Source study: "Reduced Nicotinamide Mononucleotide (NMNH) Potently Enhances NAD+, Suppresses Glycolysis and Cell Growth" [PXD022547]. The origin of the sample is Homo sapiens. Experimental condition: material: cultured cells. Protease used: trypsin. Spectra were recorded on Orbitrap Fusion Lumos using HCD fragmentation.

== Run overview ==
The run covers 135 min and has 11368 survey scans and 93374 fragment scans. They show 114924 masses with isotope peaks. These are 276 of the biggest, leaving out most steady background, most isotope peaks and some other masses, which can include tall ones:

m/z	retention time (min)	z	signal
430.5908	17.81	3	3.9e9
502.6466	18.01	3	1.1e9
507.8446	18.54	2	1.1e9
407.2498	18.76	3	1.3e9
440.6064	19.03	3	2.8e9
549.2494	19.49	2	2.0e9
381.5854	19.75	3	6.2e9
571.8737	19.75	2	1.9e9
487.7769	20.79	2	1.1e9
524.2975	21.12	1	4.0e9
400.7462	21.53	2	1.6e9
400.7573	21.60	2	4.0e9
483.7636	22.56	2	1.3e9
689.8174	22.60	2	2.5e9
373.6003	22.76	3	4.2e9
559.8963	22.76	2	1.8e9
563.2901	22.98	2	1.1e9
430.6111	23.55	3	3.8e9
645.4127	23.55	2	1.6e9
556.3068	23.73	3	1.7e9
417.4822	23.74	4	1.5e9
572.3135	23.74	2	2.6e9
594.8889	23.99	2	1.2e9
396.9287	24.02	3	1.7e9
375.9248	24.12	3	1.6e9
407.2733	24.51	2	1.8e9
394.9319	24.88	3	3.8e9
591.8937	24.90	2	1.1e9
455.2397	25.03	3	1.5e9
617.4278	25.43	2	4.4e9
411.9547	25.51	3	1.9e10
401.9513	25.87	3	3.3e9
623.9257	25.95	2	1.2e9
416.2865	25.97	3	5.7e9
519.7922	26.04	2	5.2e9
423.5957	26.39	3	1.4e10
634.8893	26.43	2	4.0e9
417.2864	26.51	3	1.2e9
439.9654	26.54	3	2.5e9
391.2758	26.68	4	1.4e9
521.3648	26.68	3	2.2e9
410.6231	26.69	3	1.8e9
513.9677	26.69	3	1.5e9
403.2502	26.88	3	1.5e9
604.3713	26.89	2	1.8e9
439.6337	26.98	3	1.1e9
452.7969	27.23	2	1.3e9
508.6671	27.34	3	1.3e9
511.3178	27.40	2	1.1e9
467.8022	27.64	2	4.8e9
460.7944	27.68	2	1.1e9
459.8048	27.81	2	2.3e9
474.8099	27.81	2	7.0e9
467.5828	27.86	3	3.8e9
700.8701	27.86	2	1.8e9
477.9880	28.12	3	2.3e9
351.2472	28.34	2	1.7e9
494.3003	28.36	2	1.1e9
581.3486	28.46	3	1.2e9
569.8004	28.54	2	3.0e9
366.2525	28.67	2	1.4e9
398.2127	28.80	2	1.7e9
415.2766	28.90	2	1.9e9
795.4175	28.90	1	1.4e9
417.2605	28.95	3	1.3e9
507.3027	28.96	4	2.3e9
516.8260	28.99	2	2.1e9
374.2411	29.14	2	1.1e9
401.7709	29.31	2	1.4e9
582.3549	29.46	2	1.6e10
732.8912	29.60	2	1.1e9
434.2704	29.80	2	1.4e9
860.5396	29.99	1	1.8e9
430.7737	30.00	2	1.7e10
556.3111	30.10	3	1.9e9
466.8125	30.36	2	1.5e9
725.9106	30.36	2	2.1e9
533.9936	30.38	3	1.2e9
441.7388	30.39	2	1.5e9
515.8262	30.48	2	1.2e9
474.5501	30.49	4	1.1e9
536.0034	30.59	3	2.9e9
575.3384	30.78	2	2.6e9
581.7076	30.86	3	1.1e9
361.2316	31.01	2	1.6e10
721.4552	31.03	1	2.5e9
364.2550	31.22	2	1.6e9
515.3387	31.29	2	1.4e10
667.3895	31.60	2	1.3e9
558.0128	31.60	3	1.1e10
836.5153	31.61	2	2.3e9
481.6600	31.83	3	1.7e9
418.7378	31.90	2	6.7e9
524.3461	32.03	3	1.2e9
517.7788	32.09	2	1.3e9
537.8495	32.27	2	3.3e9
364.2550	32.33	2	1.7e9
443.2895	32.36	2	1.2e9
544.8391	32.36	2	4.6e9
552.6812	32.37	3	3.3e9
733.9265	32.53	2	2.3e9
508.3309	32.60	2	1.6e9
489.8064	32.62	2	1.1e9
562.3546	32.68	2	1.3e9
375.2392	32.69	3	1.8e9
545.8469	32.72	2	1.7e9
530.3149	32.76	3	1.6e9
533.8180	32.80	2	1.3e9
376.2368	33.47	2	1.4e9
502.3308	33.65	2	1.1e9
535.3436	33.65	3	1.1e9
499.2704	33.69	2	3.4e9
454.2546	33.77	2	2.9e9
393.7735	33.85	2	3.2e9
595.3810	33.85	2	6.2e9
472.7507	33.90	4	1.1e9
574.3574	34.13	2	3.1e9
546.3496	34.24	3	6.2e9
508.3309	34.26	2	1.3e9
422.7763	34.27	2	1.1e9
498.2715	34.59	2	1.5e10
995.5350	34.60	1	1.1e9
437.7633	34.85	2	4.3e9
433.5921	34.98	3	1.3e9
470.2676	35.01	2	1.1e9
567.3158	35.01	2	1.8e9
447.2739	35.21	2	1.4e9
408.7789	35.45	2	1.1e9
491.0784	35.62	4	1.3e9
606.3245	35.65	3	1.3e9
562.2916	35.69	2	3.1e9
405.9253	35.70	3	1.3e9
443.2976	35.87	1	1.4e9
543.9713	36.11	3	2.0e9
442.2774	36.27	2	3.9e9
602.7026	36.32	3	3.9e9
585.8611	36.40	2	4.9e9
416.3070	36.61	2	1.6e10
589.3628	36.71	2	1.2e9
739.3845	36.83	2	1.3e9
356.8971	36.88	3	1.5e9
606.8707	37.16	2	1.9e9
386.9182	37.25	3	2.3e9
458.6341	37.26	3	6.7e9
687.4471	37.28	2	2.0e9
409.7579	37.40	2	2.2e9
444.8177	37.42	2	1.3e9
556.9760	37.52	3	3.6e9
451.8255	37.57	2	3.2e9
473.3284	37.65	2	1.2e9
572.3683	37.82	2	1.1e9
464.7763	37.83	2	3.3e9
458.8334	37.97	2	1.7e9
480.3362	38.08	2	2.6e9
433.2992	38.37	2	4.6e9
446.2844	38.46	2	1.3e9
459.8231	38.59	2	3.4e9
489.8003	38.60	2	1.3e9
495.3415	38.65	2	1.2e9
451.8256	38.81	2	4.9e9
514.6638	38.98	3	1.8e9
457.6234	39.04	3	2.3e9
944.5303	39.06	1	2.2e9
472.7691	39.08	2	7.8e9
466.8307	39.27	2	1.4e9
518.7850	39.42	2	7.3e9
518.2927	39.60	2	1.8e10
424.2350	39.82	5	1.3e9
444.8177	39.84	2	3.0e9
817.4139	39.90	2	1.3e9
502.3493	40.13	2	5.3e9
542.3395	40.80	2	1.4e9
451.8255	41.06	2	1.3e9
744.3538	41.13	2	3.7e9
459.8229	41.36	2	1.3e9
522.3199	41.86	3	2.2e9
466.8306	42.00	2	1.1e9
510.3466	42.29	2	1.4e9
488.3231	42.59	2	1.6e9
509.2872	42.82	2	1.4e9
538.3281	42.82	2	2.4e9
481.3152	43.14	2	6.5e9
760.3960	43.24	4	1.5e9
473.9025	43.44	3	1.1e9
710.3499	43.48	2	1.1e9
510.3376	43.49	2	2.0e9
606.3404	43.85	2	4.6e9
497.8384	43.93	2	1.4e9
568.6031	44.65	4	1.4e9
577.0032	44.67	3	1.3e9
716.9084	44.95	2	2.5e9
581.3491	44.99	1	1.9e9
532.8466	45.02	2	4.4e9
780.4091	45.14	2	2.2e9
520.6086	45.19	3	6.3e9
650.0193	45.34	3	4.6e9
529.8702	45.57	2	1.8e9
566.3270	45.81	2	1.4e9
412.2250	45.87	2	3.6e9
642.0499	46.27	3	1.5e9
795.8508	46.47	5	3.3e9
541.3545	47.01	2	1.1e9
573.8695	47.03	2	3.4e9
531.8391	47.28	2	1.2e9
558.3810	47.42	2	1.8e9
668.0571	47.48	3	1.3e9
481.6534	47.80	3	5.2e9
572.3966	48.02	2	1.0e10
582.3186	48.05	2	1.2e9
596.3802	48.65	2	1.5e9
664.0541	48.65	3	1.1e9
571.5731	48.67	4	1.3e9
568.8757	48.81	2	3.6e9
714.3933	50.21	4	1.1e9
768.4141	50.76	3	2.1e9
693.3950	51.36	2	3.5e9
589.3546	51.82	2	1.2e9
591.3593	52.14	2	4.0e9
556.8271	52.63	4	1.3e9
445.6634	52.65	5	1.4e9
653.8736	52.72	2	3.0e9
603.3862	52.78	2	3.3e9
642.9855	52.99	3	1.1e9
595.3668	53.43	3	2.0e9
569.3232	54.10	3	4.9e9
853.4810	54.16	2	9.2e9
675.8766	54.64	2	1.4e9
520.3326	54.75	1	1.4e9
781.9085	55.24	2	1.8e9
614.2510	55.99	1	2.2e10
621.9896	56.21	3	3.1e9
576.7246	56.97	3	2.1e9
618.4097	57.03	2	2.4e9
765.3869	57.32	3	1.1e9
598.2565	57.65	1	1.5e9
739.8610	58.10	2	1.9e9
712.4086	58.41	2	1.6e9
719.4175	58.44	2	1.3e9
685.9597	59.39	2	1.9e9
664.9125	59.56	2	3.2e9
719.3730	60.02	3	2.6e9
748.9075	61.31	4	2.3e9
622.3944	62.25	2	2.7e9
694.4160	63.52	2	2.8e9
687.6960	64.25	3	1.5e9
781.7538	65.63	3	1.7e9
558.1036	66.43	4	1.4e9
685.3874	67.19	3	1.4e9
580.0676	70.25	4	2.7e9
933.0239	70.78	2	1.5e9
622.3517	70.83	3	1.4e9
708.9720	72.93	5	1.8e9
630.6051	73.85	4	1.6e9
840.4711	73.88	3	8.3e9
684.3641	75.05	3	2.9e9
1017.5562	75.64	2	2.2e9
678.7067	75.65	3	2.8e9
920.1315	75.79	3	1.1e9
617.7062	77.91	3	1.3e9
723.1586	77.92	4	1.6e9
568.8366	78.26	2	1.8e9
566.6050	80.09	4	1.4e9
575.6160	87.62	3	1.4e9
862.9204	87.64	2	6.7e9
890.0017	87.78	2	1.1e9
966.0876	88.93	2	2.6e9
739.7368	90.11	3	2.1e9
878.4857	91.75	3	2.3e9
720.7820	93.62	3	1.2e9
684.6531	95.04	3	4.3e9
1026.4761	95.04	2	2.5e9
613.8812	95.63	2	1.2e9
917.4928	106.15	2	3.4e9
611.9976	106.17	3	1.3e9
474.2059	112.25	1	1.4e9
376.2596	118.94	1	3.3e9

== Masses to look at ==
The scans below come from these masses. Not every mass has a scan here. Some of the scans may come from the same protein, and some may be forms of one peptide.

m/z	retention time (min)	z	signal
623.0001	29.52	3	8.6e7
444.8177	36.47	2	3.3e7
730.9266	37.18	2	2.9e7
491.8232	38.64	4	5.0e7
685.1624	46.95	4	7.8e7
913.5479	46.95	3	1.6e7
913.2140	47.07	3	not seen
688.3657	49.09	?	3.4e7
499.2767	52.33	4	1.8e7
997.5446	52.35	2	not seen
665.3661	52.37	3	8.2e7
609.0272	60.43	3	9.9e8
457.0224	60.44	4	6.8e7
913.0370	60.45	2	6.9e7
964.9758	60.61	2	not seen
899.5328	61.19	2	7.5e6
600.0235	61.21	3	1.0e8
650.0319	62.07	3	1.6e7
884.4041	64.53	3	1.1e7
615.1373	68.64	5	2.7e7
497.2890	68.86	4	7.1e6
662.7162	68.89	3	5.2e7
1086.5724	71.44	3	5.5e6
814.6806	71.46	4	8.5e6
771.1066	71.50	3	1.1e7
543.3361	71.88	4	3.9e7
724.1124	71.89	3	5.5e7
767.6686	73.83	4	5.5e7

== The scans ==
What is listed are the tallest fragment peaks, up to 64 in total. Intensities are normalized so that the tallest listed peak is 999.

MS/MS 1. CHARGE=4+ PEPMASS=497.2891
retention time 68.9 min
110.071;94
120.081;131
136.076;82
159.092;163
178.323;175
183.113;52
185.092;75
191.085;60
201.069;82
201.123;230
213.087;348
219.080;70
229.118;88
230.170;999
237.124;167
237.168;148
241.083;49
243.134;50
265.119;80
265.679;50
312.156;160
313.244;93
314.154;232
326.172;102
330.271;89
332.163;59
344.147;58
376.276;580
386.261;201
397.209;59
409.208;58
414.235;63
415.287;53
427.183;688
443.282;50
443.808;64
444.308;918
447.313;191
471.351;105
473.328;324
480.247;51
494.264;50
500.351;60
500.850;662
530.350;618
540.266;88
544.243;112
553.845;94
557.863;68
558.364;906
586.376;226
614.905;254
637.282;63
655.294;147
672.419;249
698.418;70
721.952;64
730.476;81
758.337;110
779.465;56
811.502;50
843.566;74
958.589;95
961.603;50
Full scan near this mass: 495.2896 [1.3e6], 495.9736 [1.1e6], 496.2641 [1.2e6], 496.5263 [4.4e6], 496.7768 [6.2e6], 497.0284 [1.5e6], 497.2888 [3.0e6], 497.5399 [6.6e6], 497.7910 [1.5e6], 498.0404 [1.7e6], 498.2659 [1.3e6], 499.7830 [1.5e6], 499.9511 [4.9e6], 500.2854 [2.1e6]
Peak assignments:
230.170: whole tag
444.308: y4++
558.364: y6++
427.183: int. PDVD
500.850: y5++
530.350: y3
376.276: y1
213.087: int. PD
473.328: y2
614.905: y7++
672.419: y8++
314.154: b3-H2O
201.123: int. SL
586.376: int. DLK[TMT6plex]
312.156: int. PDV
237.168: y2++
655.294: int. PDVDLD
544.243: b5
758.337: b7
471.351: int. LK[TMT6plex]
326.172: int. LPD
540.266: int. PDVDL
229.118: int. DL
201.069: b2-H2O
185.092: int. PD-CO
219.080: b2
721.952: y9++
191.085: a2
332.163: b3
344.147: int. DLD
779.465: y10++
415.287: int. K[TMT6plex]G
183.113: int. SL-H2O
265.679: y3++
Best candidate: MSLPDVDLDLK[TMT6plex]GPK[TMT6plex] (0.99)
From: Neuroblast differentiation-associated protein AHNAK (AHNAK, Q09666)

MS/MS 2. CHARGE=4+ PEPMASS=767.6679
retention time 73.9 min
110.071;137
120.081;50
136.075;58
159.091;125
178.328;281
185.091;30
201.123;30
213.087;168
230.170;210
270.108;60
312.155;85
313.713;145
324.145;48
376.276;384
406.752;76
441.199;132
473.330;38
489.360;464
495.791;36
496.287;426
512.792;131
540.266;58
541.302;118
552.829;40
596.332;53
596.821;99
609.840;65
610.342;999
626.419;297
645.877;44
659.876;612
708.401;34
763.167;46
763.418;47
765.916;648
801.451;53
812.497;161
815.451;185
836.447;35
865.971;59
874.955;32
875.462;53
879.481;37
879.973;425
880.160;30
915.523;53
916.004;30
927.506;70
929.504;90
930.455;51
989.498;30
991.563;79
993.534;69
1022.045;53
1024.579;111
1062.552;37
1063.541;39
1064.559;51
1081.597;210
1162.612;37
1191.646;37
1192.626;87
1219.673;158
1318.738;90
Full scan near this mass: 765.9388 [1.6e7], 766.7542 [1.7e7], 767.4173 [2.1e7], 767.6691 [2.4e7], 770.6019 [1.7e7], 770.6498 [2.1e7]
Peak assignments:
610.342: b7++
765.916: b10++
659.876: b8++
489.360: y2
496.287: b5++
879.973: b12++
376.276: y1
626.419: y3
230.170: whole tag
1081.597: y7
815.451: b11++
213.087: int. PD
812.497: y4
1219.673: b7
313.713: y3++
110.071: imm. H
441.199: int. PDVE
512.792: y6++
159.091: imm. W
541.302: y7++
1024.579: y6
596.821: y8-NH3++
929.504: b13++
1318.738: b8
1192.626: y8-NH3
312.155: int. DVP
991.563: b5
406.752: y4++
993.534: b14++
270.108: int. GPD
540.266: int. PDVEV
875.462: y13++ isotope
596.332: y8-H2O++
1022.045: b15++
324.145: int. WH
763.418: parent-NH3++++ isotope
763.167: parent-NH3++++
552.829: b6++
1191.646: y8-H2O
708.401: b9++
874.955: y13++
185.091: int. PD-CO
Best candidate: [TMT6plex]-SAK[TMT6plex]MDIDVPDVEVQGPDWHLK[TMT6plex] isolated at M+1 (0.99)
From: Neuroblast differentiation-associated protein AHNAK (AHNAK, Q09666)

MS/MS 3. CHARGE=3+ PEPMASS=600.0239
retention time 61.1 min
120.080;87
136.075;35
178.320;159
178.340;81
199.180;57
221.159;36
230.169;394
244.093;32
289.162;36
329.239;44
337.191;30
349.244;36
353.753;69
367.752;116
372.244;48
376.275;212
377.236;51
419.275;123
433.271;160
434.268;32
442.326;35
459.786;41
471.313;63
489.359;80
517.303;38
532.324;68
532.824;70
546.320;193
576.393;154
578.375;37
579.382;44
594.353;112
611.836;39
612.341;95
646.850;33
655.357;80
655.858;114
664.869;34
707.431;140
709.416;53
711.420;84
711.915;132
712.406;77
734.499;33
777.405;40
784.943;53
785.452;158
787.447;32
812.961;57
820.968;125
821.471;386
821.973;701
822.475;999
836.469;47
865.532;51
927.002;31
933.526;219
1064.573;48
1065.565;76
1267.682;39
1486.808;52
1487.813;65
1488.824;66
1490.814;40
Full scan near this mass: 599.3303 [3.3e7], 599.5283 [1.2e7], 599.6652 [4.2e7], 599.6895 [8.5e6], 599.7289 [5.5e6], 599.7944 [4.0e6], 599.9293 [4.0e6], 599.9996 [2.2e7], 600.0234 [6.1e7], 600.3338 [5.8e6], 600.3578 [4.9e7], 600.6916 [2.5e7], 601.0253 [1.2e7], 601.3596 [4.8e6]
Peak assignments:
230.169: whole tag
933.526: y6
376.275: y1
546.320: b5++
433.271: b3++
576.393: y3
707.431: y4
367.752: b2++
655.858: b7++ isotope
594.353: parent-NH3+++
120.080: imm. F
711.420: y8++
489.359: y2
655.357: b7++
377.236: b1
865.532: b3
1064.573: y7
836.469: y5
611.836: b6++
349.244: a1
646.850: b7-NH3++
734.499: b2
Best candidate: [TMT6plex]-FK[TMT6plex]MPEMSIK[TMT6plex] (0.99)
From: Neuroblast differentiation-associated protein AHNAK (AHNAK, Q09666)

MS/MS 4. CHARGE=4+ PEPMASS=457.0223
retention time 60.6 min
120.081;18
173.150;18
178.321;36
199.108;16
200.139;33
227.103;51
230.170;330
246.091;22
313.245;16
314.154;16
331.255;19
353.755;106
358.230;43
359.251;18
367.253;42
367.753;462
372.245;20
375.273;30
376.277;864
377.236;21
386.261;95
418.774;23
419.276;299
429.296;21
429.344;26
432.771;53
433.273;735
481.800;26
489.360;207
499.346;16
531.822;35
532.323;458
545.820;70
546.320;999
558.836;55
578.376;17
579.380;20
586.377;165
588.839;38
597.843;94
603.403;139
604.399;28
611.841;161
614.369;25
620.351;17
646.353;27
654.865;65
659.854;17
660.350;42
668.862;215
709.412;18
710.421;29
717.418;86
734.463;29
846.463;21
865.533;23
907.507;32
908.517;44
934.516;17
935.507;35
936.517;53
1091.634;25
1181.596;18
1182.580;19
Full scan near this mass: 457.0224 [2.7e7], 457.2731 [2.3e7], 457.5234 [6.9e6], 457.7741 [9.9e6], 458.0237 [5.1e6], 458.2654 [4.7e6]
Peak assignments:
546.320: b5++
376.277: y1
433.273: b3++
367.753: b2++
230.170: whole tag
668.862: b7++
489.360: y2
586.377: y3-NH3
611.841: b6++
603.403: y3
717.418: y4-NH3
227.103: int. PE
660.350: b7-NH3++
481.800: b4++
1091.634: b5
865.533: b3
246.091: int. MN
377.236: b1
846.463: y5-NH3
359.251: y1-NH3
120.081: imm. F
659.854: b7-H2O++
199.108: int. PE-CO
Best candidate: [TMT6plex]-FK[TMT6plex]MPEMNIK[TMT6plex] (0.99)
From: Neuroblast differentiation-associated protein AHNAK (AHNAK, Q09666)

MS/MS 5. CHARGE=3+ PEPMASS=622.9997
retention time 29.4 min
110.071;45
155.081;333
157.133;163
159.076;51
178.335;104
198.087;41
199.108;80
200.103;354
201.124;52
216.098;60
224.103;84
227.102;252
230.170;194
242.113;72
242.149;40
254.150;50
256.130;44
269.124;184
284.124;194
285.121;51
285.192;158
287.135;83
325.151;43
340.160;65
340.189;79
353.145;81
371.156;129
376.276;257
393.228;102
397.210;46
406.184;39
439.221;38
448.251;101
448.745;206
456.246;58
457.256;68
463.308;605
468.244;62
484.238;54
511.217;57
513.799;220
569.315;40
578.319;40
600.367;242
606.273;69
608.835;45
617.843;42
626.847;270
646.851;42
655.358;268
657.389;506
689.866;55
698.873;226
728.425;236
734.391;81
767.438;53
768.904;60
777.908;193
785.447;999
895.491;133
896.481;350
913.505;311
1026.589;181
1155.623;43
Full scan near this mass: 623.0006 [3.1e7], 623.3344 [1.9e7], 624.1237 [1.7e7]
Peak assignments:
785.447: y6
463.308: y2
657.389: y4
200.103: b3
896.481: y7-NH3
155.081: int. GP
913.505: y7
626.847: y10++
655.358: y11++
376.276: y1
227.102: int. PE
600.367: y3
728.425: y5
698.873: y12++
513.799: y8++
448.745: y7-NH3++
230.170: whole tag
284.124: int. GPE
777.908: y14++
1026.589: y8
895.491: y7-H2O
371.156: int. SGPE
393.228: y6++
448.251: y7-H2O++
224.103: int. SGP-H2O
734.391: y13++
199.108: int. PE-CO
340.189: int. PEL
242.113: int. SGP
457.256: y7++
468.244: int. PELQ
216.098: int. ASG
768.904: y14-H2O++
689.866: y12-H2O++
767.438: y6-H2O
201.124: int. IS
159.076: int. SA
397.210: int. GPEL
110.071: imm. H
1155.623: y9
617.843: y10-H2O++
198.087: int. ASG-H2O
242.149: int. LQ
569.315: y9-H2O++
578.319: y9++
Best candidate: AGAISASGPELQGAGHSK[TMT6plex] (0.99)
From: Neuroblast differentiation-associated protein AHNAK (AHNAK, Q09666)

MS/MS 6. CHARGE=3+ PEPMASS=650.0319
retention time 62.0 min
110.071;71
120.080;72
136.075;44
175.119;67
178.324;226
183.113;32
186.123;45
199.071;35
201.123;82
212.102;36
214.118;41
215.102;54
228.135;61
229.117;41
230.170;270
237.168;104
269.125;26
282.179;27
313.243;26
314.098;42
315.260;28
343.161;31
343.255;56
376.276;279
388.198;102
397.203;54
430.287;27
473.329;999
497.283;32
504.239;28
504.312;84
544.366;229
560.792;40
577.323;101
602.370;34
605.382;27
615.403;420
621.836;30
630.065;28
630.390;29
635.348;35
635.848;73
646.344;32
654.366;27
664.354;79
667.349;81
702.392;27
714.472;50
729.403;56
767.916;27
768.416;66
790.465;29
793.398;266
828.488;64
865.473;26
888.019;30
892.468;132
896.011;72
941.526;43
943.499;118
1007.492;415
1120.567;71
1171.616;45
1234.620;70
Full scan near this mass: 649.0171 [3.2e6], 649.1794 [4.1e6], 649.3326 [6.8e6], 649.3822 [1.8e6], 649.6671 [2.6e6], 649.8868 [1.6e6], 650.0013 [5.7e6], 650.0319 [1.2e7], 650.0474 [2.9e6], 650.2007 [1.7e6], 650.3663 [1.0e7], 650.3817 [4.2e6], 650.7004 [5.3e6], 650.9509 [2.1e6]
Peak assignments:
473.329: y2
615.403: y4
1007.492: b7
376.276: y1
230.170: whole tag
793.398: b5
544.366: y3
892.468: b6
943.499: b7-CH4SO
237.168: y2++
577.323: b3
201.123: int. EV-CO
664.354: b4
1120.567: b8
1234.620: b9
228.135: int. LN
343.255: b1
729.403: b5-CH4SO
215.102: int. VD
714.472: y5
186.123: int. NV-CO
214.118: int. NV
229.117: int. EV
646.344: b4-H2O
343.161: int. DLN
315.260: a1
430.287: b2
Best candidate: [TMT6plex]-ISM[Oxidation]SEVDLNVAAPK[TMT6plex] (0.99)
From: Neuroblast differentiation-associated protein AHNAK (AHNAK, Q09666)

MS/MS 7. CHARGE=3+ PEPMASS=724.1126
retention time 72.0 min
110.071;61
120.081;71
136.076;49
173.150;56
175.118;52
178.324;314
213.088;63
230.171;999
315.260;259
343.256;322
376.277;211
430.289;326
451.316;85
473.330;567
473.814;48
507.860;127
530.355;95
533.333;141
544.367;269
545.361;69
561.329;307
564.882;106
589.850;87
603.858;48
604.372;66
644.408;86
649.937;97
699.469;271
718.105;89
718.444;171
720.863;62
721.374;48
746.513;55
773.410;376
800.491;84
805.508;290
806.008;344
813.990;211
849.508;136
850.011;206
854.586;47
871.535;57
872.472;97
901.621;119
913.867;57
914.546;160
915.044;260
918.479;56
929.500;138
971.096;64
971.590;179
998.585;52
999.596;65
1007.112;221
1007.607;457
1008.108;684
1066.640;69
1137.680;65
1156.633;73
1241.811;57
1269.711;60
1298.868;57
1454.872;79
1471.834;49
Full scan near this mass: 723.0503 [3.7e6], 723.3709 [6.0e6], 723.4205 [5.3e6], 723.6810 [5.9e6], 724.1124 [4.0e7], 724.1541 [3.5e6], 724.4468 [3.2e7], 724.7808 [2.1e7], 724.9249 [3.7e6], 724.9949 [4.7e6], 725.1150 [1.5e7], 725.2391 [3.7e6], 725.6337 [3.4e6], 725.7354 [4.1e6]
Peak assignments:
230.171: whole tag
473.330: y2
773.410: b5
806.008: y11++ isotope
430.289: b2
343.256: b1
561.329: b3
805.508: y11++
699.469: y9++
544.367: y3
915.044: y13++ isotope
315.260: a1
813.990: b11++
376.277: y1
850.011: b12++ isotope
718.444: parent-NH3+++
914.546: y13++
533.333: a3
929.500: b7
849.508: b12++
507.860: y5++
901.621: y4
564.882: y6++
872.472: b6
649.937: y8++
718.105: parent-H2O+++
451.316: y4++
1156.633: b9
213.088: int. PD
1269.711: b10
1298.868: y8
Best candidate: [TMT6plex]-ISMPDVGLNLK[TMT6plex]APK[TMT6plex] (0.99)
From: Neuroblast differentiation-associated protein AHNAK (AHNAK, Q09666)

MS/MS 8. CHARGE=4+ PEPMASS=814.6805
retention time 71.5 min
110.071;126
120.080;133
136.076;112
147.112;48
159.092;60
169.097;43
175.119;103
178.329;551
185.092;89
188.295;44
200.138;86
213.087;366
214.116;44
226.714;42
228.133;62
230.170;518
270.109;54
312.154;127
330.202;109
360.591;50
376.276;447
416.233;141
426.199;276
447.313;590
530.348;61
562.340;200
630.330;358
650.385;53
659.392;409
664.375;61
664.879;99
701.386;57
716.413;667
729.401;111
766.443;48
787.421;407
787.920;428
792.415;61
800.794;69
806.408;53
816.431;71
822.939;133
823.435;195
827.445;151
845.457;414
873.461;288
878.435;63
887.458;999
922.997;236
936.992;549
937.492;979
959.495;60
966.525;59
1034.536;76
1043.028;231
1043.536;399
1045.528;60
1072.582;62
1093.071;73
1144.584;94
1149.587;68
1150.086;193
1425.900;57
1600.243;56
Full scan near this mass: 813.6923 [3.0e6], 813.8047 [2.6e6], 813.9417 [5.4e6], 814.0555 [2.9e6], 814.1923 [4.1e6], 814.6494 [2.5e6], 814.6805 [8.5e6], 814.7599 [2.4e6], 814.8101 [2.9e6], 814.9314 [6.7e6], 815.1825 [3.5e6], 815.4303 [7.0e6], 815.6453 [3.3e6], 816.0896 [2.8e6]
Peak assignments:
887.458: b13++
937.492: b14++ isotope
716.413: y5
447.313: y2
936.992: b14++
230.170: whole tag
376.276: y1
787.920: b11++ isotope
845.457: y6
659.392: y4
787.421: b11++
1043.536: b16++ isotope
213.087: int. PD
630.330: b4
426.199: int. PDVN
1043.028: b16++
562.340: y3
823.435: b12++ isotope
827.445: y6-H2O
416.233: b2
822.939: b12++
312.154: int. VPD
729.401: b5
330.202: y4++
185.092: int. PD-CO
200.138: int. NI-CO
816.431: b6
1149.587: b18++
1072.582: y8
228.133: int. NI
701.386: int. PK[TMT6plex]MD
270.109: int. GPD
Best candidate: [TMT6plex]-ADVDVSGPK[TMT6plex]MDAEVPDVNIEGPDAK[TMT6plex] (0.99)
From: Neuroblast differentiation-associated protein AHNAK (AHNAK, Q09666)

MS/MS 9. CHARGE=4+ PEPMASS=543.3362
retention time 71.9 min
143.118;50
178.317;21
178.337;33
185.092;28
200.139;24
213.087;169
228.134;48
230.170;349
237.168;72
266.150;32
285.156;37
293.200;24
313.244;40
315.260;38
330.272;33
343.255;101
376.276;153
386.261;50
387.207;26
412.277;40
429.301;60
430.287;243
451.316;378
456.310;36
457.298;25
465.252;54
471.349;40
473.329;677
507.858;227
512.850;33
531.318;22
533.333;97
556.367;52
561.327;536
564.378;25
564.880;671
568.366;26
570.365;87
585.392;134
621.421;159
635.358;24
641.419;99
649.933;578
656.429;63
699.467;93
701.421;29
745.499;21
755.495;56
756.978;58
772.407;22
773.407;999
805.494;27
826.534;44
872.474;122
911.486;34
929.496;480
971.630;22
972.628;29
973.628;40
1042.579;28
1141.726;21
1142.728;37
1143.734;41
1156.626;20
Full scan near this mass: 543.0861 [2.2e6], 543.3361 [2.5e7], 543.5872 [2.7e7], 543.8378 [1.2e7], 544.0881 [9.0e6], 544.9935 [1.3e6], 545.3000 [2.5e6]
Same neutral mass as scan 7, at another charge and at about the same time. The peaks in common include scan 7's b9, y1, y2, y4++, y5++, y6++, y8++ and y9++.
Peak assignments:
773.407: b5
473.329: y2
564.880: y6++
649.933: y8++
561.327: b3
929.496: b7
451.316: y4++
230.170: whole tag
430.287: b2
507.858: y5++
213.087: int. PD
621.421: y7++
376.276: y1
585.392: int. NLK[TMT6plex]
872.474: b6
343.255: b1
641.419: y8-NH3++
533.333: a3
699.467: y9++
237.168: y2++
656.429: int. NLK[TMT6plex]A
429.301: int. K[TMT6plex]A
756.978: y10++
556.367: y6-NH3++
228.134: int. LN
412.277: b2-H2O
471.349: int. LK[TMT6plex]
315.260: a1
285.156: int. GLN
911.486: b7-H2O
185.092: int. PD-CO
1042.579: b8
200.139: int. LN-CO
1156.626: b9
Best candidate: [TMT6plex]-ISMPDVGLNLK[TMT6plex]APK[TMT6plex] (0.99)
From: Neuroblast differentiation-associated protein AHNAK (AHNAK, Q09666)

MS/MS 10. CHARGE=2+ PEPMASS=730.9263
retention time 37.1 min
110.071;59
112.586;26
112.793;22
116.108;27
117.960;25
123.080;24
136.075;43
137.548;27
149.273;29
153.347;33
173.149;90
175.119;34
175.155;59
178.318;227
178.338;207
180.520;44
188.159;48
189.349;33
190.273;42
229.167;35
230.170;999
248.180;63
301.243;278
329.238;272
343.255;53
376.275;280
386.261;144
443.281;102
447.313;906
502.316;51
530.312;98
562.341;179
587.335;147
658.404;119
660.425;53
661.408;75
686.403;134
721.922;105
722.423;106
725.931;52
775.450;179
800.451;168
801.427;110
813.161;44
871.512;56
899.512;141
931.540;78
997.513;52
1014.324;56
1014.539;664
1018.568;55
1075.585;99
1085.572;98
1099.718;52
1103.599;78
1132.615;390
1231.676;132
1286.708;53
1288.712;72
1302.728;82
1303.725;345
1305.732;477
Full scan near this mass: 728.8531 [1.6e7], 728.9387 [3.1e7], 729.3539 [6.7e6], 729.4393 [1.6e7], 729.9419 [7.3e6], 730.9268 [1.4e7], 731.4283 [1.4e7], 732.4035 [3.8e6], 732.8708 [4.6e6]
Peak assignments:
230.170: whole tag
447.313: y2
1014.539: b9
1132.615: y10
376.275: y1
301.243: a1
329.238: b1
562.341: y3
775.450: y5
800.451: b7
587.335: b5
386.261: b2
899.512: b8
686.403: b6
658.404: a6
722.423: parent-H2O++ isotope
721.922: parent-H2O++
443.281: b3
1075.585: y9
530.312: b4
1085.572: b10
931.540: y7
661.408: y4
1018.568: y8
997.513: b9-NH3
502.316: a4
Best candidate: [TMT6plex]-VGGSGVNVN[Deamidated]AK[TMT6plex] (0.99)
From: Neuroblast differentiation-associated protein AHNAK (AHNAK, Q09666)

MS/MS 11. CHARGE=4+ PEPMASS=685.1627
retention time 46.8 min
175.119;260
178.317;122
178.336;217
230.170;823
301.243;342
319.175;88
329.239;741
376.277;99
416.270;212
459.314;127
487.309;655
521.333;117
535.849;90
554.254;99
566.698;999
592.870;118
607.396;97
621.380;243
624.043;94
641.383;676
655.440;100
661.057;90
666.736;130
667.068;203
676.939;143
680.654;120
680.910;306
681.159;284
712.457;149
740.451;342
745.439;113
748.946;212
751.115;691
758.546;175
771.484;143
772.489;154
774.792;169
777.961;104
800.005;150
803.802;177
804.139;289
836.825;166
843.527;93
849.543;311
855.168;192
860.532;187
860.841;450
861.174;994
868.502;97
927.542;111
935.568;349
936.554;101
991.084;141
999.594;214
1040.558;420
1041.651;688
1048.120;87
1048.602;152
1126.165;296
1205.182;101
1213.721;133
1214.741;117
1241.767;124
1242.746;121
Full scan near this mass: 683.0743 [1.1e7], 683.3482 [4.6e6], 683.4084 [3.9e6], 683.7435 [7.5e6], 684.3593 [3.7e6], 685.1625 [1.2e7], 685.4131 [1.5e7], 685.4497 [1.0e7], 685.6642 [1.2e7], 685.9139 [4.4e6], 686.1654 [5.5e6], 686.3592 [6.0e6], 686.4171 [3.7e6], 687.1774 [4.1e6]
Peak assignments:
566.698: y12+++
230.170: whole tag
329.239: b1
751.115: y18+++
641.383: b5
487.309: b3
1040.558: b9
935.568: y14++
740.451: b6
301.243: a1
849.543: y12++
680.910: parent-NH3++++
1126.165: y18++
804.139: y20+++ isotope
681.159: parent-NH3++++ isotope
175.119: y1
621.380: y10++
999.594: y15++
748.946: b11++
416.270: b2
667.068: y15+++ isotope
855.168: b20+++
803.802: y20+++
774.792: y19+++
772.489: y5-NH3
800.005: y11++
712.457: a6
991.084: y15-NH3++
666.736: y15+++
459.314: a3
1241.767: y10
680.654: parent-H2O++++
592.870: y9++
554.254: int. PGVQGD
868.502: b7
624.043: y14+++
843.527: y6-NH3
319.175: y3
Best candidate: [TMT6plex]-VSAPGVQGDVK[TMT6plex]GPQVALK[TMT6plex]GSR (0.99)
From: Neuroblast differentiation-associated protein AHNAK (AHNAK, Q09666)

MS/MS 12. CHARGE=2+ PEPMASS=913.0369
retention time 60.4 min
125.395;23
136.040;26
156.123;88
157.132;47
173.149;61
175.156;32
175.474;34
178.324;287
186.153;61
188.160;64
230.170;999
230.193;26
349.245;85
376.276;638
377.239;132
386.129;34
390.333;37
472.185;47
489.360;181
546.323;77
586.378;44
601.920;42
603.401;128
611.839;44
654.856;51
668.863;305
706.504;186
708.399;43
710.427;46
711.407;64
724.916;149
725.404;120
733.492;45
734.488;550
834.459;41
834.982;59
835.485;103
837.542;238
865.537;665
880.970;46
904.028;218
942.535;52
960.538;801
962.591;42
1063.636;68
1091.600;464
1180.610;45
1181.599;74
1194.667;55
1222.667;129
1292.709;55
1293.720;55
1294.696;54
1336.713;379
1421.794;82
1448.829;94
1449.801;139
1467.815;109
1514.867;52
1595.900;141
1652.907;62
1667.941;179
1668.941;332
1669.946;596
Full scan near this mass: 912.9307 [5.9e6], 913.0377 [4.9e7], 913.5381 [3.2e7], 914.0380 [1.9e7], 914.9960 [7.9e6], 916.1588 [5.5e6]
Same neutral mass as scan 4, in a different charge state and at about the same time. Recurring here: that scan's b1, b3, b5++, b6++, b7++, y1, y2 and y3.
Peak assignments:
230.170: whole tag
960.538: y6
865.537: b3
376.276: y1
734.488: b2
1336.713: b7
668.863: b7++
837.542: a3
904.028: parent-H2O++
706.504: a2
489.360: y2
724.916: y8++
1449.801: b8
377.239: b1
1222.667: b6
603.401: y3
725.404: b8++
1448.829: y8
349.245: a1
546.323: b5++
942.535: y6-H2O
472.185: int. PEMN
586.378: y3-NH3
611.839: b6++
962.591: b4
Best candidate: [TMT6plex]-FK[TMT6plex]MPEMNIK[TMT6plex] (0.99)
From: Neuroblast differentiation-associated protein AHNAK (AHNAK, Q09666)

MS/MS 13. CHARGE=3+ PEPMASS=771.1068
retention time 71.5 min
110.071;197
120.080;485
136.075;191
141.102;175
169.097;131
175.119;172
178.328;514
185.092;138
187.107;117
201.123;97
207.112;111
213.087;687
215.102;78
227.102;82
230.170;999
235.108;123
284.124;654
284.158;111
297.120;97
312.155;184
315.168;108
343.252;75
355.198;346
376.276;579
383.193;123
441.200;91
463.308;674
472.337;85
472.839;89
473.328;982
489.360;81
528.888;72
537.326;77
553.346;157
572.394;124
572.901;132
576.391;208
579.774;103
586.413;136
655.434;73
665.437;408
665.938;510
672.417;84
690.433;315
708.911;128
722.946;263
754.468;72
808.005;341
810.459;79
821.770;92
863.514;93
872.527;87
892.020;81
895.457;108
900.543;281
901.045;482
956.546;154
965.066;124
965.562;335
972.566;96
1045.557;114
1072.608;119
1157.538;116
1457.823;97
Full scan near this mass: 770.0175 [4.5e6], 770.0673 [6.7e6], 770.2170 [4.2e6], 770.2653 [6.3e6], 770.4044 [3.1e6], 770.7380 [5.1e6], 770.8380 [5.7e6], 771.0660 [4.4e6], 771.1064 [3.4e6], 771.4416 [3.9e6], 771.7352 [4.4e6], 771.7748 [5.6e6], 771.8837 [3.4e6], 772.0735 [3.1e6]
Peak assignments:
230.170: whole tag
473.328: y2
284.124: b3
376.276: y1
665.938: y7++ isotope
901.045: y12++ isotope
665.437: y7++
355.198: a4
808.005: y10++
900.543: y12++
722.946: y8++
312.155: int. PDV
141.102: a2
956.546: y13-NH3++
586.413: y3
572.901: y6++ isotope
169.097: b2
965.066: y13++
572.394: y6++
383.193: b4
863.514: y11-NH3++
441.200: int. PDVE
472.839: y4++ isotope
472.337: y4++
Best candidate: APDVEGQGLDWSLK[TMT6plex]IPK[TMT6plex] (0.99)
From: Neuroblast differentiation-associated protein AHNAK (AHNAK, Q09666)

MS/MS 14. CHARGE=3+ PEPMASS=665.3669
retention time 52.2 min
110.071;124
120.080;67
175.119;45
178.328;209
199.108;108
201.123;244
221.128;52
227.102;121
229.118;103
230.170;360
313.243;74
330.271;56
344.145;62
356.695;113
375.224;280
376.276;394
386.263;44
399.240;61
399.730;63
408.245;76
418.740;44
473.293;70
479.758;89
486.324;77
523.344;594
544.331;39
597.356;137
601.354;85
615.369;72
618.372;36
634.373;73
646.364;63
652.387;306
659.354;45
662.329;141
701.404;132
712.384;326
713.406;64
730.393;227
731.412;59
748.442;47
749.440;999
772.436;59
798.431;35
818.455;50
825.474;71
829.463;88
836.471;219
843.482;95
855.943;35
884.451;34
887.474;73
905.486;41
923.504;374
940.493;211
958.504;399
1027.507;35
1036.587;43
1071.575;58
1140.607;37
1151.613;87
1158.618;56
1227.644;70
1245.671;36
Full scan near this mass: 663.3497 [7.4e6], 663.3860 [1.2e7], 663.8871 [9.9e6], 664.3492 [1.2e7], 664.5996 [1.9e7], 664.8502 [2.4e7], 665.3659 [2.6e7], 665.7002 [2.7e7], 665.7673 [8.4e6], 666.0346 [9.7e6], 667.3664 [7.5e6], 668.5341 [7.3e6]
Peak assignments:
749.440: y4
523.344: y2
958.504: b7
376.276: y1
923.504: y6
230.170: whole tag
712.384: b5-H2O
652.387: y3
375.224: y4++
201.123: int. IS
730.393: b5
836.471: y5
940.493: b7-H2O
597.356: b4-H2O
701.404: int. K[TMT6plex]DID
227.102: int. PE
356.695: b5-H2O++
199.108: int. PE-CO
229.118: int. DI
843.482: b6
479.758: b7++
1151.613: y8
601.354: int. GAK[TMT6plex]D
486.324: int. GAK[TMT6plex]
634.373: y3-H2O
615.369: b4
825.474: b6-H2O
473.293: int. K[TMT6plex]D
1227.644: b10-H2O
120.080: imm. F
344.145: int. DID
1158.618: b9
818.455: y5-H2O
418.740: y5++
1036.587: y7
905.486: y6-H2O
544.331: int. AK[TMT6plex]D
1140.607: b9-H2O
Best candidate: EGAK[TMT6plex]DIDISSPEFK[TMT6plex] (0.99)
From: Neuroblast differentiation-associated protein AHNAK (AHNAK, Q09666)

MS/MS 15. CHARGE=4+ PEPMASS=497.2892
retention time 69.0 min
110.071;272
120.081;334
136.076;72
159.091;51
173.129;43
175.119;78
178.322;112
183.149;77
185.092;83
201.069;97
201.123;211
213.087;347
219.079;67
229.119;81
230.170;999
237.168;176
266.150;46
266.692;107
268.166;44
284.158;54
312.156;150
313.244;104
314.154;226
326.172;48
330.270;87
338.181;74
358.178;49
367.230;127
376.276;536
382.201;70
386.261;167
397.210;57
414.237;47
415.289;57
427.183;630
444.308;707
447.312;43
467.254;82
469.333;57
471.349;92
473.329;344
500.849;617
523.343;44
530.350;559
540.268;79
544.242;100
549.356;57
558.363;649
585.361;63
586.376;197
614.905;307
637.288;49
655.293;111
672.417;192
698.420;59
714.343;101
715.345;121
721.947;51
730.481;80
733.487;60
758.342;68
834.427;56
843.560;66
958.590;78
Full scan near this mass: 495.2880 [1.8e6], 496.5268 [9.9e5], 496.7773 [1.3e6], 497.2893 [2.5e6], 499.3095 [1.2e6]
Same precursor as scan 1 and at about the same time. Recurring here: that scan's y2++, y3, y4++, y5++, y6++, y7++, y8++ and y9++.
Peak assignments:
230.170: whole tag
444.308: y4++
558.363: y6++
427.183: int. PDVD
500.849: y5++
530.350: y3
376.276: y1
213.087: int. PD
473.329: y2
614.905: y7++
314.154: b3-H2O
201.123: int. SL
586.376: int. DLK[TMT6plex]
672.417: y8++
237.168: y2++
312.156: int. PDV
655.293: int. PDVDLD
544.242: b5
201.069: b2-H2O
471.349: int. LK[TMT6plex]
185.092: int. PD-CO
229.119: int. DL
540.268: int. PDVDL
758.342: b7
219.079: b2
549.356: y6-H2O++
415.289: int. K[TMT6plex]G
721.947: y9++
326.172: int. LPD
173.129: int. SL-CO
Best candidate: MSLPDVDLDLK[TMT6plex]GPK[TMT6plex] (0.99)
From: Neuroblast differentiation-associated protein AHNAK (AHNAK, Q09666)

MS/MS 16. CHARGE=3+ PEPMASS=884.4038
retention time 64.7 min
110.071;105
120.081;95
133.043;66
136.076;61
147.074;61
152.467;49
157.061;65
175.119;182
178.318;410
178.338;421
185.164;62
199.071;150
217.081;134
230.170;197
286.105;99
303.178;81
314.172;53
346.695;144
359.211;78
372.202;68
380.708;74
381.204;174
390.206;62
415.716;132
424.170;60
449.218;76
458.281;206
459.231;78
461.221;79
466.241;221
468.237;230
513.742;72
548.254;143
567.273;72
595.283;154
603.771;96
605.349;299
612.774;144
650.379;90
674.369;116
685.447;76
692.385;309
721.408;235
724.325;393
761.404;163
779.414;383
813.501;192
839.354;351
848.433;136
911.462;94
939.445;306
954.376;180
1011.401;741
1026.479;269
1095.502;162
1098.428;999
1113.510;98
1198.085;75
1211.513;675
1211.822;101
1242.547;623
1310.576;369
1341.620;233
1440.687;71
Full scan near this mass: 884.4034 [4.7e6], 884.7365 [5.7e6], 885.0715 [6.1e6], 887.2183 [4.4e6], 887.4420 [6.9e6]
Peak assignments:
1098.428: y9
1011.401: y8
1211.513: y10
1242.547: b9
724.325: y5
779.414: b5
1310.576: y11
839.354: y6
692.385: b4
939.445: b6
605.349: b3
1026.479: b7
1341.620: b10
466.241: y3
458.281: b2
230.170: whole tag
175.119: y1
954.376: y7
761.404: b5-H2O
1095.502: b8-H2O
595.283: y4
199.071: int. SE-H2O
217.081: int. SE
674.369: b4-H2O
1113.510: b8
120.081: imm. F
303.178: y2
359.211: b1
449.218: y3-NH3
1440.687: b11
133.043: imm. C(cam)
136.076: imm. Y
Best candidate: [TMT6plex]-EVFSSC[Carbamidomethyl]SSEVVLSGDDEEYQR (0.99)
From: Neuroblast differentiation-associated protein AHNAK (AHNAK, Q09666)

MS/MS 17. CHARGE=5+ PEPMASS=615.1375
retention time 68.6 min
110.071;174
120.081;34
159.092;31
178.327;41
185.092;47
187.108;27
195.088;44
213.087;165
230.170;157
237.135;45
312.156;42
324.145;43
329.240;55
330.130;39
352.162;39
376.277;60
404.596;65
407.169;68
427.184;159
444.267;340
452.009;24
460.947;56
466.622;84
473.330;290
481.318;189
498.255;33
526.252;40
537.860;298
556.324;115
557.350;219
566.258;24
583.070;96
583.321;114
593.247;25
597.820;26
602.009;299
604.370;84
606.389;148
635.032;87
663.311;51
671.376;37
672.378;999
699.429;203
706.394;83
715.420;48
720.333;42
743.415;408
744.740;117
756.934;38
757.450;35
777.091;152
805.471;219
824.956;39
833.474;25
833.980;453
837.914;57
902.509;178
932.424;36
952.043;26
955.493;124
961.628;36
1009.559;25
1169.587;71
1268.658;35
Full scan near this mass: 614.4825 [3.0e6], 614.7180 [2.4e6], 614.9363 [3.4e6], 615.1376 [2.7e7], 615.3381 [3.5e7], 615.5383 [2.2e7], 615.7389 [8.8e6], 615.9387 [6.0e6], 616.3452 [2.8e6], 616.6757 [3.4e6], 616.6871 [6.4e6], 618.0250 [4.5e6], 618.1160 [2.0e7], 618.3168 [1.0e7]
Peak assignments:
672.378: b4
833.980: y10++
743.415: b5
444.267: b2
602.009: y11+++
537.860: y5++
473.330: y2
557.350: b3
805.471: y9++
699.429: y7++
481.318: y4++
902.509: y11++
110.071: imm. H
213.087: int. PD
427.184: int. PDVD
230.170: whole tag
777.091: y16+++
606.389: y6++
955.493: b7
744.740: y15+++
556.324: y10+++
635.032: y12+++
466.622: y7+++
604.370: y3
706.394: y14+++
1169.587: b9
407.169: int. HGPD
404.596: y6+++
376.277: y1
837.914: b14++
329.240: b1
663.311: int. PDVDVH
715.420: a5
185.092: int. PD-CO
237.135: int. VH
195.088: int. HG
324.145: int. WH
312.156: int. PDV
526.252: int. PDVDV
330.130: int. DVD
352.162: int. DVH
961.628: y4
1268.658: b10
159.092: imm. W
952.043: y12++
1009.559: y13++
Best candidate: [TMT6plex]-VDIDAPDVDVHGPDWHLK[TMT6plex]MPK[TMT6plex] (0.99)
From: Neuroblast differentiation-associated protein AHNAK (AHNAK, Q09666)

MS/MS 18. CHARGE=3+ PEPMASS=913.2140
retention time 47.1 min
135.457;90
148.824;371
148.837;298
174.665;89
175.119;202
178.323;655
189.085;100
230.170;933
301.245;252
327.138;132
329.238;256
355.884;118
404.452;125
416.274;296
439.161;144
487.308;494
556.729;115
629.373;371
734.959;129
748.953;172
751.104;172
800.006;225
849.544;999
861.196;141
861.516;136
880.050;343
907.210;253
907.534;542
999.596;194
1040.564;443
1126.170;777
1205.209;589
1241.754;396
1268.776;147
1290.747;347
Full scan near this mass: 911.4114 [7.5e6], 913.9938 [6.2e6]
The same neutral mass as scan 11, at another charge and at about the same time. Recurring here: that scan's b9, b11++, y1, y10, y11++, y12++, y15++ and y18++.
Peak assignments:
849.544: y12++
230.170: whole tag
1126.170: y18++
1205.209: y20++
907.534: parent-NH3+++
487.308: b3
1040.564: b9
1241.754: y10
416.274: b2
329.238: b1
907.210: parent-H2O+++
301.245: a1
800.006: y11++
175.119: y1
999.596: y15++
748.953: b11++
Best candidate: [TMT6plex]-VSAPGVQGDVK[TMT6plex]GPQVALK[TMT6plex]GSR (0.90)
From: Neuroblast differentiation-associated protein AHNAK (AHNAK, Q09666)

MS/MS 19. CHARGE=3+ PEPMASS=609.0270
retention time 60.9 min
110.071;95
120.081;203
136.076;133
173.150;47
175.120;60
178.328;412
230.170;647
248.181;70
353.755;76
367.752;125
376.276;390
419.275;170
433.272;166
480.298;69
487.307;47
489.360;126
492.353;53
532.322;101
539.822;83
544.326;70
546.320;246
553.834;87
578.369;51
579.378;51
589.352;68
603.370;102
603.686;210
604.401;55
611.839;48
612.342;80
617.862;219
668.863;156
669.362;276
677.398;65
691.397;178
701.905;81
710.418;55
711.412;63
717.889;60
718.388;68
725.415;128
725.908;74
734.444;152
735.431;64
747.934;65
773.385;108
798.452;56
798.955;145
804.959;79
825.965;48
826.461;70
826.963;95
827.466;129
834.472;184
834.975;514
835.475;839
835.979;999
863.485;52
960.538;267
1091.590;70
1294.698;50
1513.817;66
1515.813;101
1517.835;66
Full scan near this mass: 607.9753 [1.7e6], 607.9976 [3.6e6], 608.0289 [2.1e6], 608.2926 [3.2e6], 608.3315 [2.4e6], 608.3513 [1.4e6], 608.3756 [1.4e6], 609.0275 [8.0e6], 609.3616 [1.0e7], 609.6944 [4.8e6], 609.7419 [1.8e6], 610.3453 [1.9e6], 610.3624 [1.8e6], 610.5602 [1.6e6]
The same neutral mass as scan 12, at another charge. Recurring here: that scan's b5++, b6++, b7++, y1, y2 and y6.
Peak assignments:
230.170: whole tag
376.276: y1
960.538: y6
546.320: b5++
120.081: imm. F
433.272: b3++
668.863: b7++
734.444: y4
489.360: y2
367.752: b2++
863.485: y5
611.839: b6++
Best candidate: [TMT6plex]-FK[TMT6plex]MPEMNIK[TMT6plex] (0.99)
From: Neuroblast differentiation-associated protein AHNAK (AHNAK, Q09666)

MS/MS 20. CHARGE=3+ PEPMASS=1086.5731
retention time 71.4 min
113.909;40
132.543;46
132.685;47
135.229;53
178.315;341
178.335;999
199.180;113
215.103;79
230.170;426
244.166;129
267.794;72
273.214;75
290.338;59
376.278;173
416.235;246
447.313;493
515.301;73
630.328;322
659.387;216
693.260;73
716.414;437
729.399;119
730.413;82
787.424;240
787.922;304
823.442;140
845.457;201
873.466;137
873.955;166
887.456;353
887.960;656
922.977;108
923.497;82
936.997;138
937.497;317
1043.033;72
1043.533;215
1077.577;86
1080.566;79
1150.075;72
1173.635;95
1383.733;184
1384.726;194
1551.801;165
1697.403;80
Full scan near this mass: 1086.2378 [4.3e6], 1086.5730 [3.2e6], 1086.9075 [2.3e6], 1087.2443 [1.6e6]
Peak assignments:
887.960: b13++ isotope
447.313: y2
716.414: y5
230.170: whole tag
887.456: b13++
630.328: b4
937.497: b14++ isotope
787.922: b11++ isotope
416.235: b2
787.424: b11++
659.387: y4
1043.533: b16++ isotope
845.457: y6
1384.726: y11 isotope
1383.733: y11
376.278: y1
936.997: b14++
873.466: b7
729.399: b5
273.214: a1
515.301: b3
1043.033: b16++
Best candidate: [TMT6plex]-ADVDVSGPK[TMT6plex]MDAEVPDVNIEGPDAK[TMT6plex] isolated at M+2 (0.98)
From: Neuroblast differentiation-associated protein AHNAK (AHNAK, Q09666)

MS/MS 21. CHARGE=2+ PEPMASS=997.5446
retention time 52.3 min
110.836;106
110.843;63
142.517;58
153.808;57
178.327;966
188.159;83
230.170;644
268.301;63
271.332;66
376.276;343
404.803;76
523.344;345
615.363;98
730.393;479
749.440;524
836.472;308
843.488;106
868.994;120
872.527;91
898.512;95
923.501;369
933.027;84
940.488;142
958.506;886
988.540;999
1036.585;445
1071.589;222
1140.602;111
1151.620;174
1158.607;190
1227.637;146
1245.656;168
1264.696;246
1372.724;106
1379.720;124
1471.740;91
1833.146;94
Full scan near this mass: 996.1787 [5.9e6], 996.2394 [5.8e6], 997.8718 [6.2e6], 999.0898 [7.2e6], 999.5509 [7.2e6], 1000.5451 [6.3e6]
Same neutral mass as scan 14, at another charge and at about the same time. Recurring here: scan 14's b9, y1, y2, y4, y5, y6, y7 and y8.
Peak assignments:
988.540: parent-H2O++
958.506: b7
230.170: whole tag
749.440: y4
730.393: b5
1036.585: y7
923.501: y6
523.344: y2
376.276: y1
836.472: y5
1264.696: y9
1071.589: b8
1158.607: b9
1151.620: y8
1245.656: b10
1227.637: b10-H2O
940.488: b7-H2O
1379.720: y10
868.994: y11++
1140.602: b9-H2O
843.488: b6
615.363: b4
1471.740: b12
933.027: y13++
Best candidate: EGAK[TMT6plex]DIDISSPEFK[TMT6plex] (0.99)
From: Neuroblast differentiation-associated protein AHNAK (AHNAK, Q09666)

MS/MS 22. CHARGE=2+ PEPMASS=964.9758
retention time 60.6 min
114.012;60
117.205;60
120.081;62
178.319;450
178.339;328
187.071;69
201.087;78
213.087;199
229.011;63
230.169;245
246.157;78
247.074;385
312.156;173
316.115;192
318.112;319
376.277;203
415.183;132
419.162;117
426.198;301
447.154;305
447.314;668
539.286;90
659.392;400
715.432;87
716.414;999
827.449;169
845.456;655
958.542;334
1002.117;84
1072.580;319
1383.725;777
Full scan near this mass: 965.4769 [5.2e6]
Compared with scan 8, this peptide measures about 1326.76 Da lighter. Shared peaks include that scan's y1, y2, y4, y5, y6 and y8.
Peak assignments:
716.414: y5
1383.725: y11
447.314: y2
845.456: y6
659.392: y4
247.074: b2
958.542: y7
318.112: b3
1072.580: y8
447.154: b4
426.198: int. PDVN
230.169: whole tag
376.277: y1
213.087: int. PD
316.115: int. DAE
312.156: int. VPD
827.449: y6-H2O
415.183: int. DAEV
419.162: a4
539.286: int. PDVNI
201.087: int. AE
187.071: int. DA
Best candidate: MDAEVPDVNIEGPDAK[TMT6plex] (0.99)
From: Neuroblast differentiation-associated protein AHNAK (AHNAK, Q09666)

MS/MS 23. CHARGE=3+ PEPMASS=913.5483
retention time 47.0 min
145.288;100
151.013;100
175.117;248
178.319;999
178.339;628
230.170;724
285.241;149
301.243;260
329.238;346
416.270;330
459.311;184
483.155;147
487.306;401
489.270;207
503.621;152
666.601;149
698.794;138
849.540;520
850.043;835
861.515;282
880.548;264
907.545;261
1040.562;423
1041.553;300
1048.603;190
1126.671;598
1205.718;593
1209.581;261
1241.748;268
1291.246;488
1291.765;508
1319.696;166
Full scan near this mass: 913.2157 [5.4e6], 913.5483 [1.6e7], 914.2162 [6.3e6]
Peak assignments:
850.043: y12++ isotope
230.170: whole tag
849.540: y12++
1040.562: b9
487.306: b3
329.238: b1
416.270: b2
1241.748: y10
907.545: parent-NH3+++
301.243: a1
175.117: y1
459.311: a3
Best candidate: [TMT6plex]-VSAPGVQGDVK[TMT6plex]GPQVALK[TMT6plex]GSR isolated at M+1 (0.90)
From: Neuroblast differentiation-associated protein AHNAK (AHNAK, Q09666)

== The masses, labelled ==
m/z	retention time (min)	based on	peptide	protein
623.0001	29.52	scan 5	AGAISASGPELQGAGHSK[TMT6plex]	AHNAK
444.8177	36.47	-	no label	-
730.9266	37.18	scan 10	[TMT6plex]-VGGSGVNVN[Deamidated]AK[TMT6plex]	AHNAK
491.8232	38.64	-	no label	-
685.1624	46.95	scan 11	[TMT6plex]-VSAPGVQGDVK[TMT6plex]GPQVALK[TMT6plex]GSR	AHNAK
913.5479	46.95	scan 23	[TMT6plex]-VSAPGVQGDVK[TMT6plex]GPQVALK[TMT6plex]GSR isolated at M+1	AHNAK
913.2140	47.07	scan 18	[TMT6plex]-VSAPGVQGDVK[TMT6plex]GPQVALK[TMT6plex]GSR	AHNAK
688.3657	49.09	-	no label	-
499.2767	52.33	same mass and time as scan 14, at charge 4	EGAK[TMT6plex]DIDISSPEFK[TMT6plex]	AHNAK
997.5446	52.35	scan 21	EGAK[TMT6plex]DIDISSPEFK[TMT6plex]	AHNAK
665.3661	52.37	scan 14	EGAK[TMT6plex]DIDISSPEFK[TMT6plex]	AHNAK
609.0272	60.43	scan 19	[TMT6plex]-FK[TMT6plex]MPEMNIK[TMT6plex]	AHNAK
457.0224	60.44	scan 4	[TMT6plex]-FK[TMT6plex]MPEMNIK[TMT6plex]	AHNAK
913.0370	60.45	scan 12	[TMT6plex]-FK[TMT6plex]MPEMNIK[TMT6plex]	AHNAK
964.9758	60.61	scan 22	MDAEVPDVNIEGPDAK[TMT6plex]	AHNAK
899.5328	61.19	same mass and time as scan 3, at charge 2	[TMT6plex]-FK[TMT6plex]MPEMSIK[TMT6plex]	AHNAK
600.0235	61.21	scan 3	[TMT6plex]-FK[TMT6plex]MPEMSIK[TMT6plex]	AHNAK
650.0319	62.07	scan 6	[TMT6plex]-ISM[Oxidation]SEVDLNVAAPK[TMT6plex]	AHNAK
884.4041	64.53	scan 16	[TMT6plex]-EVFSSC[Carbamidomethyl]SSEVVLSGDDEEYQR	AHNAK
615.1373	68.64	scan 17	[TMT6plex]-VDIDAPDVDVHGPDWHLK[TMT6plex]MPK[TMT6plex]	AHNAK
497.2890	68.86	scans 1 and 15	MSLPDVDLDLK[TMT6plex]GPK[TMT6plex]	AHNAK
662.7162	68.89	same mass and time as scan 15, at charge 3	MSLPDVDLDLK[TMT6plex]GPK[TMT6plex]	AHNAK
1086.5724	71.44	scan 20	[TMT6plex]-ADVDVSGPK[TMT6plex]MDAEVPDVNIEGPDAK[TMT6plex] isolated at M+2	AHNAK
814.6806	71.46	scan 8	[TMT6plex]-ADVDVSGPK[TMT6plex]MDAEVPDVNIEGPDAK[TMT6plex]	AHNAK
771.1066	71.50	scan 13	APDVEGQGLDWSLK[TMT6plex]IPK[TMT6plex]	AHNAK
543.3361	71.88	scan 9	[TMT6plex]-ISMPDVGLNLK[TMT6plex]APK[TMT6plex]	AHNAK
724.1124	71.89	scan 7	[TMT6plex]-ISMPDVGLNLK[TMT6plex]APK[TMT6plex]	AHNAK
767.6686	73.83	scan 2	[TMT6plex]-SAK[TMT6plex]MDIDVPDVEVQGPDWHLK[TMT6plex] isolated at M+1	AHNAK

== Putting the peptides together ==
- Scans 1, 2, 3, 4, 5, 6, 7, 8, 9, 10, 11, 12, 13, 14, 15, 16, 17, 18, 19, 20, 21, 22 and 23: 15 peptides of Neuroblast differentiation-associated protein AHNAK (AHNAK, Q09666). These scans cover residues 103-123, 168-181, 226-243, 253-263, 520-540, 569-582, 731-751, 806-814, 856-876, 1067-1080, 1112-1128, 1409-1433, 1439-1447 and 1579-1592 of its 5890 residues.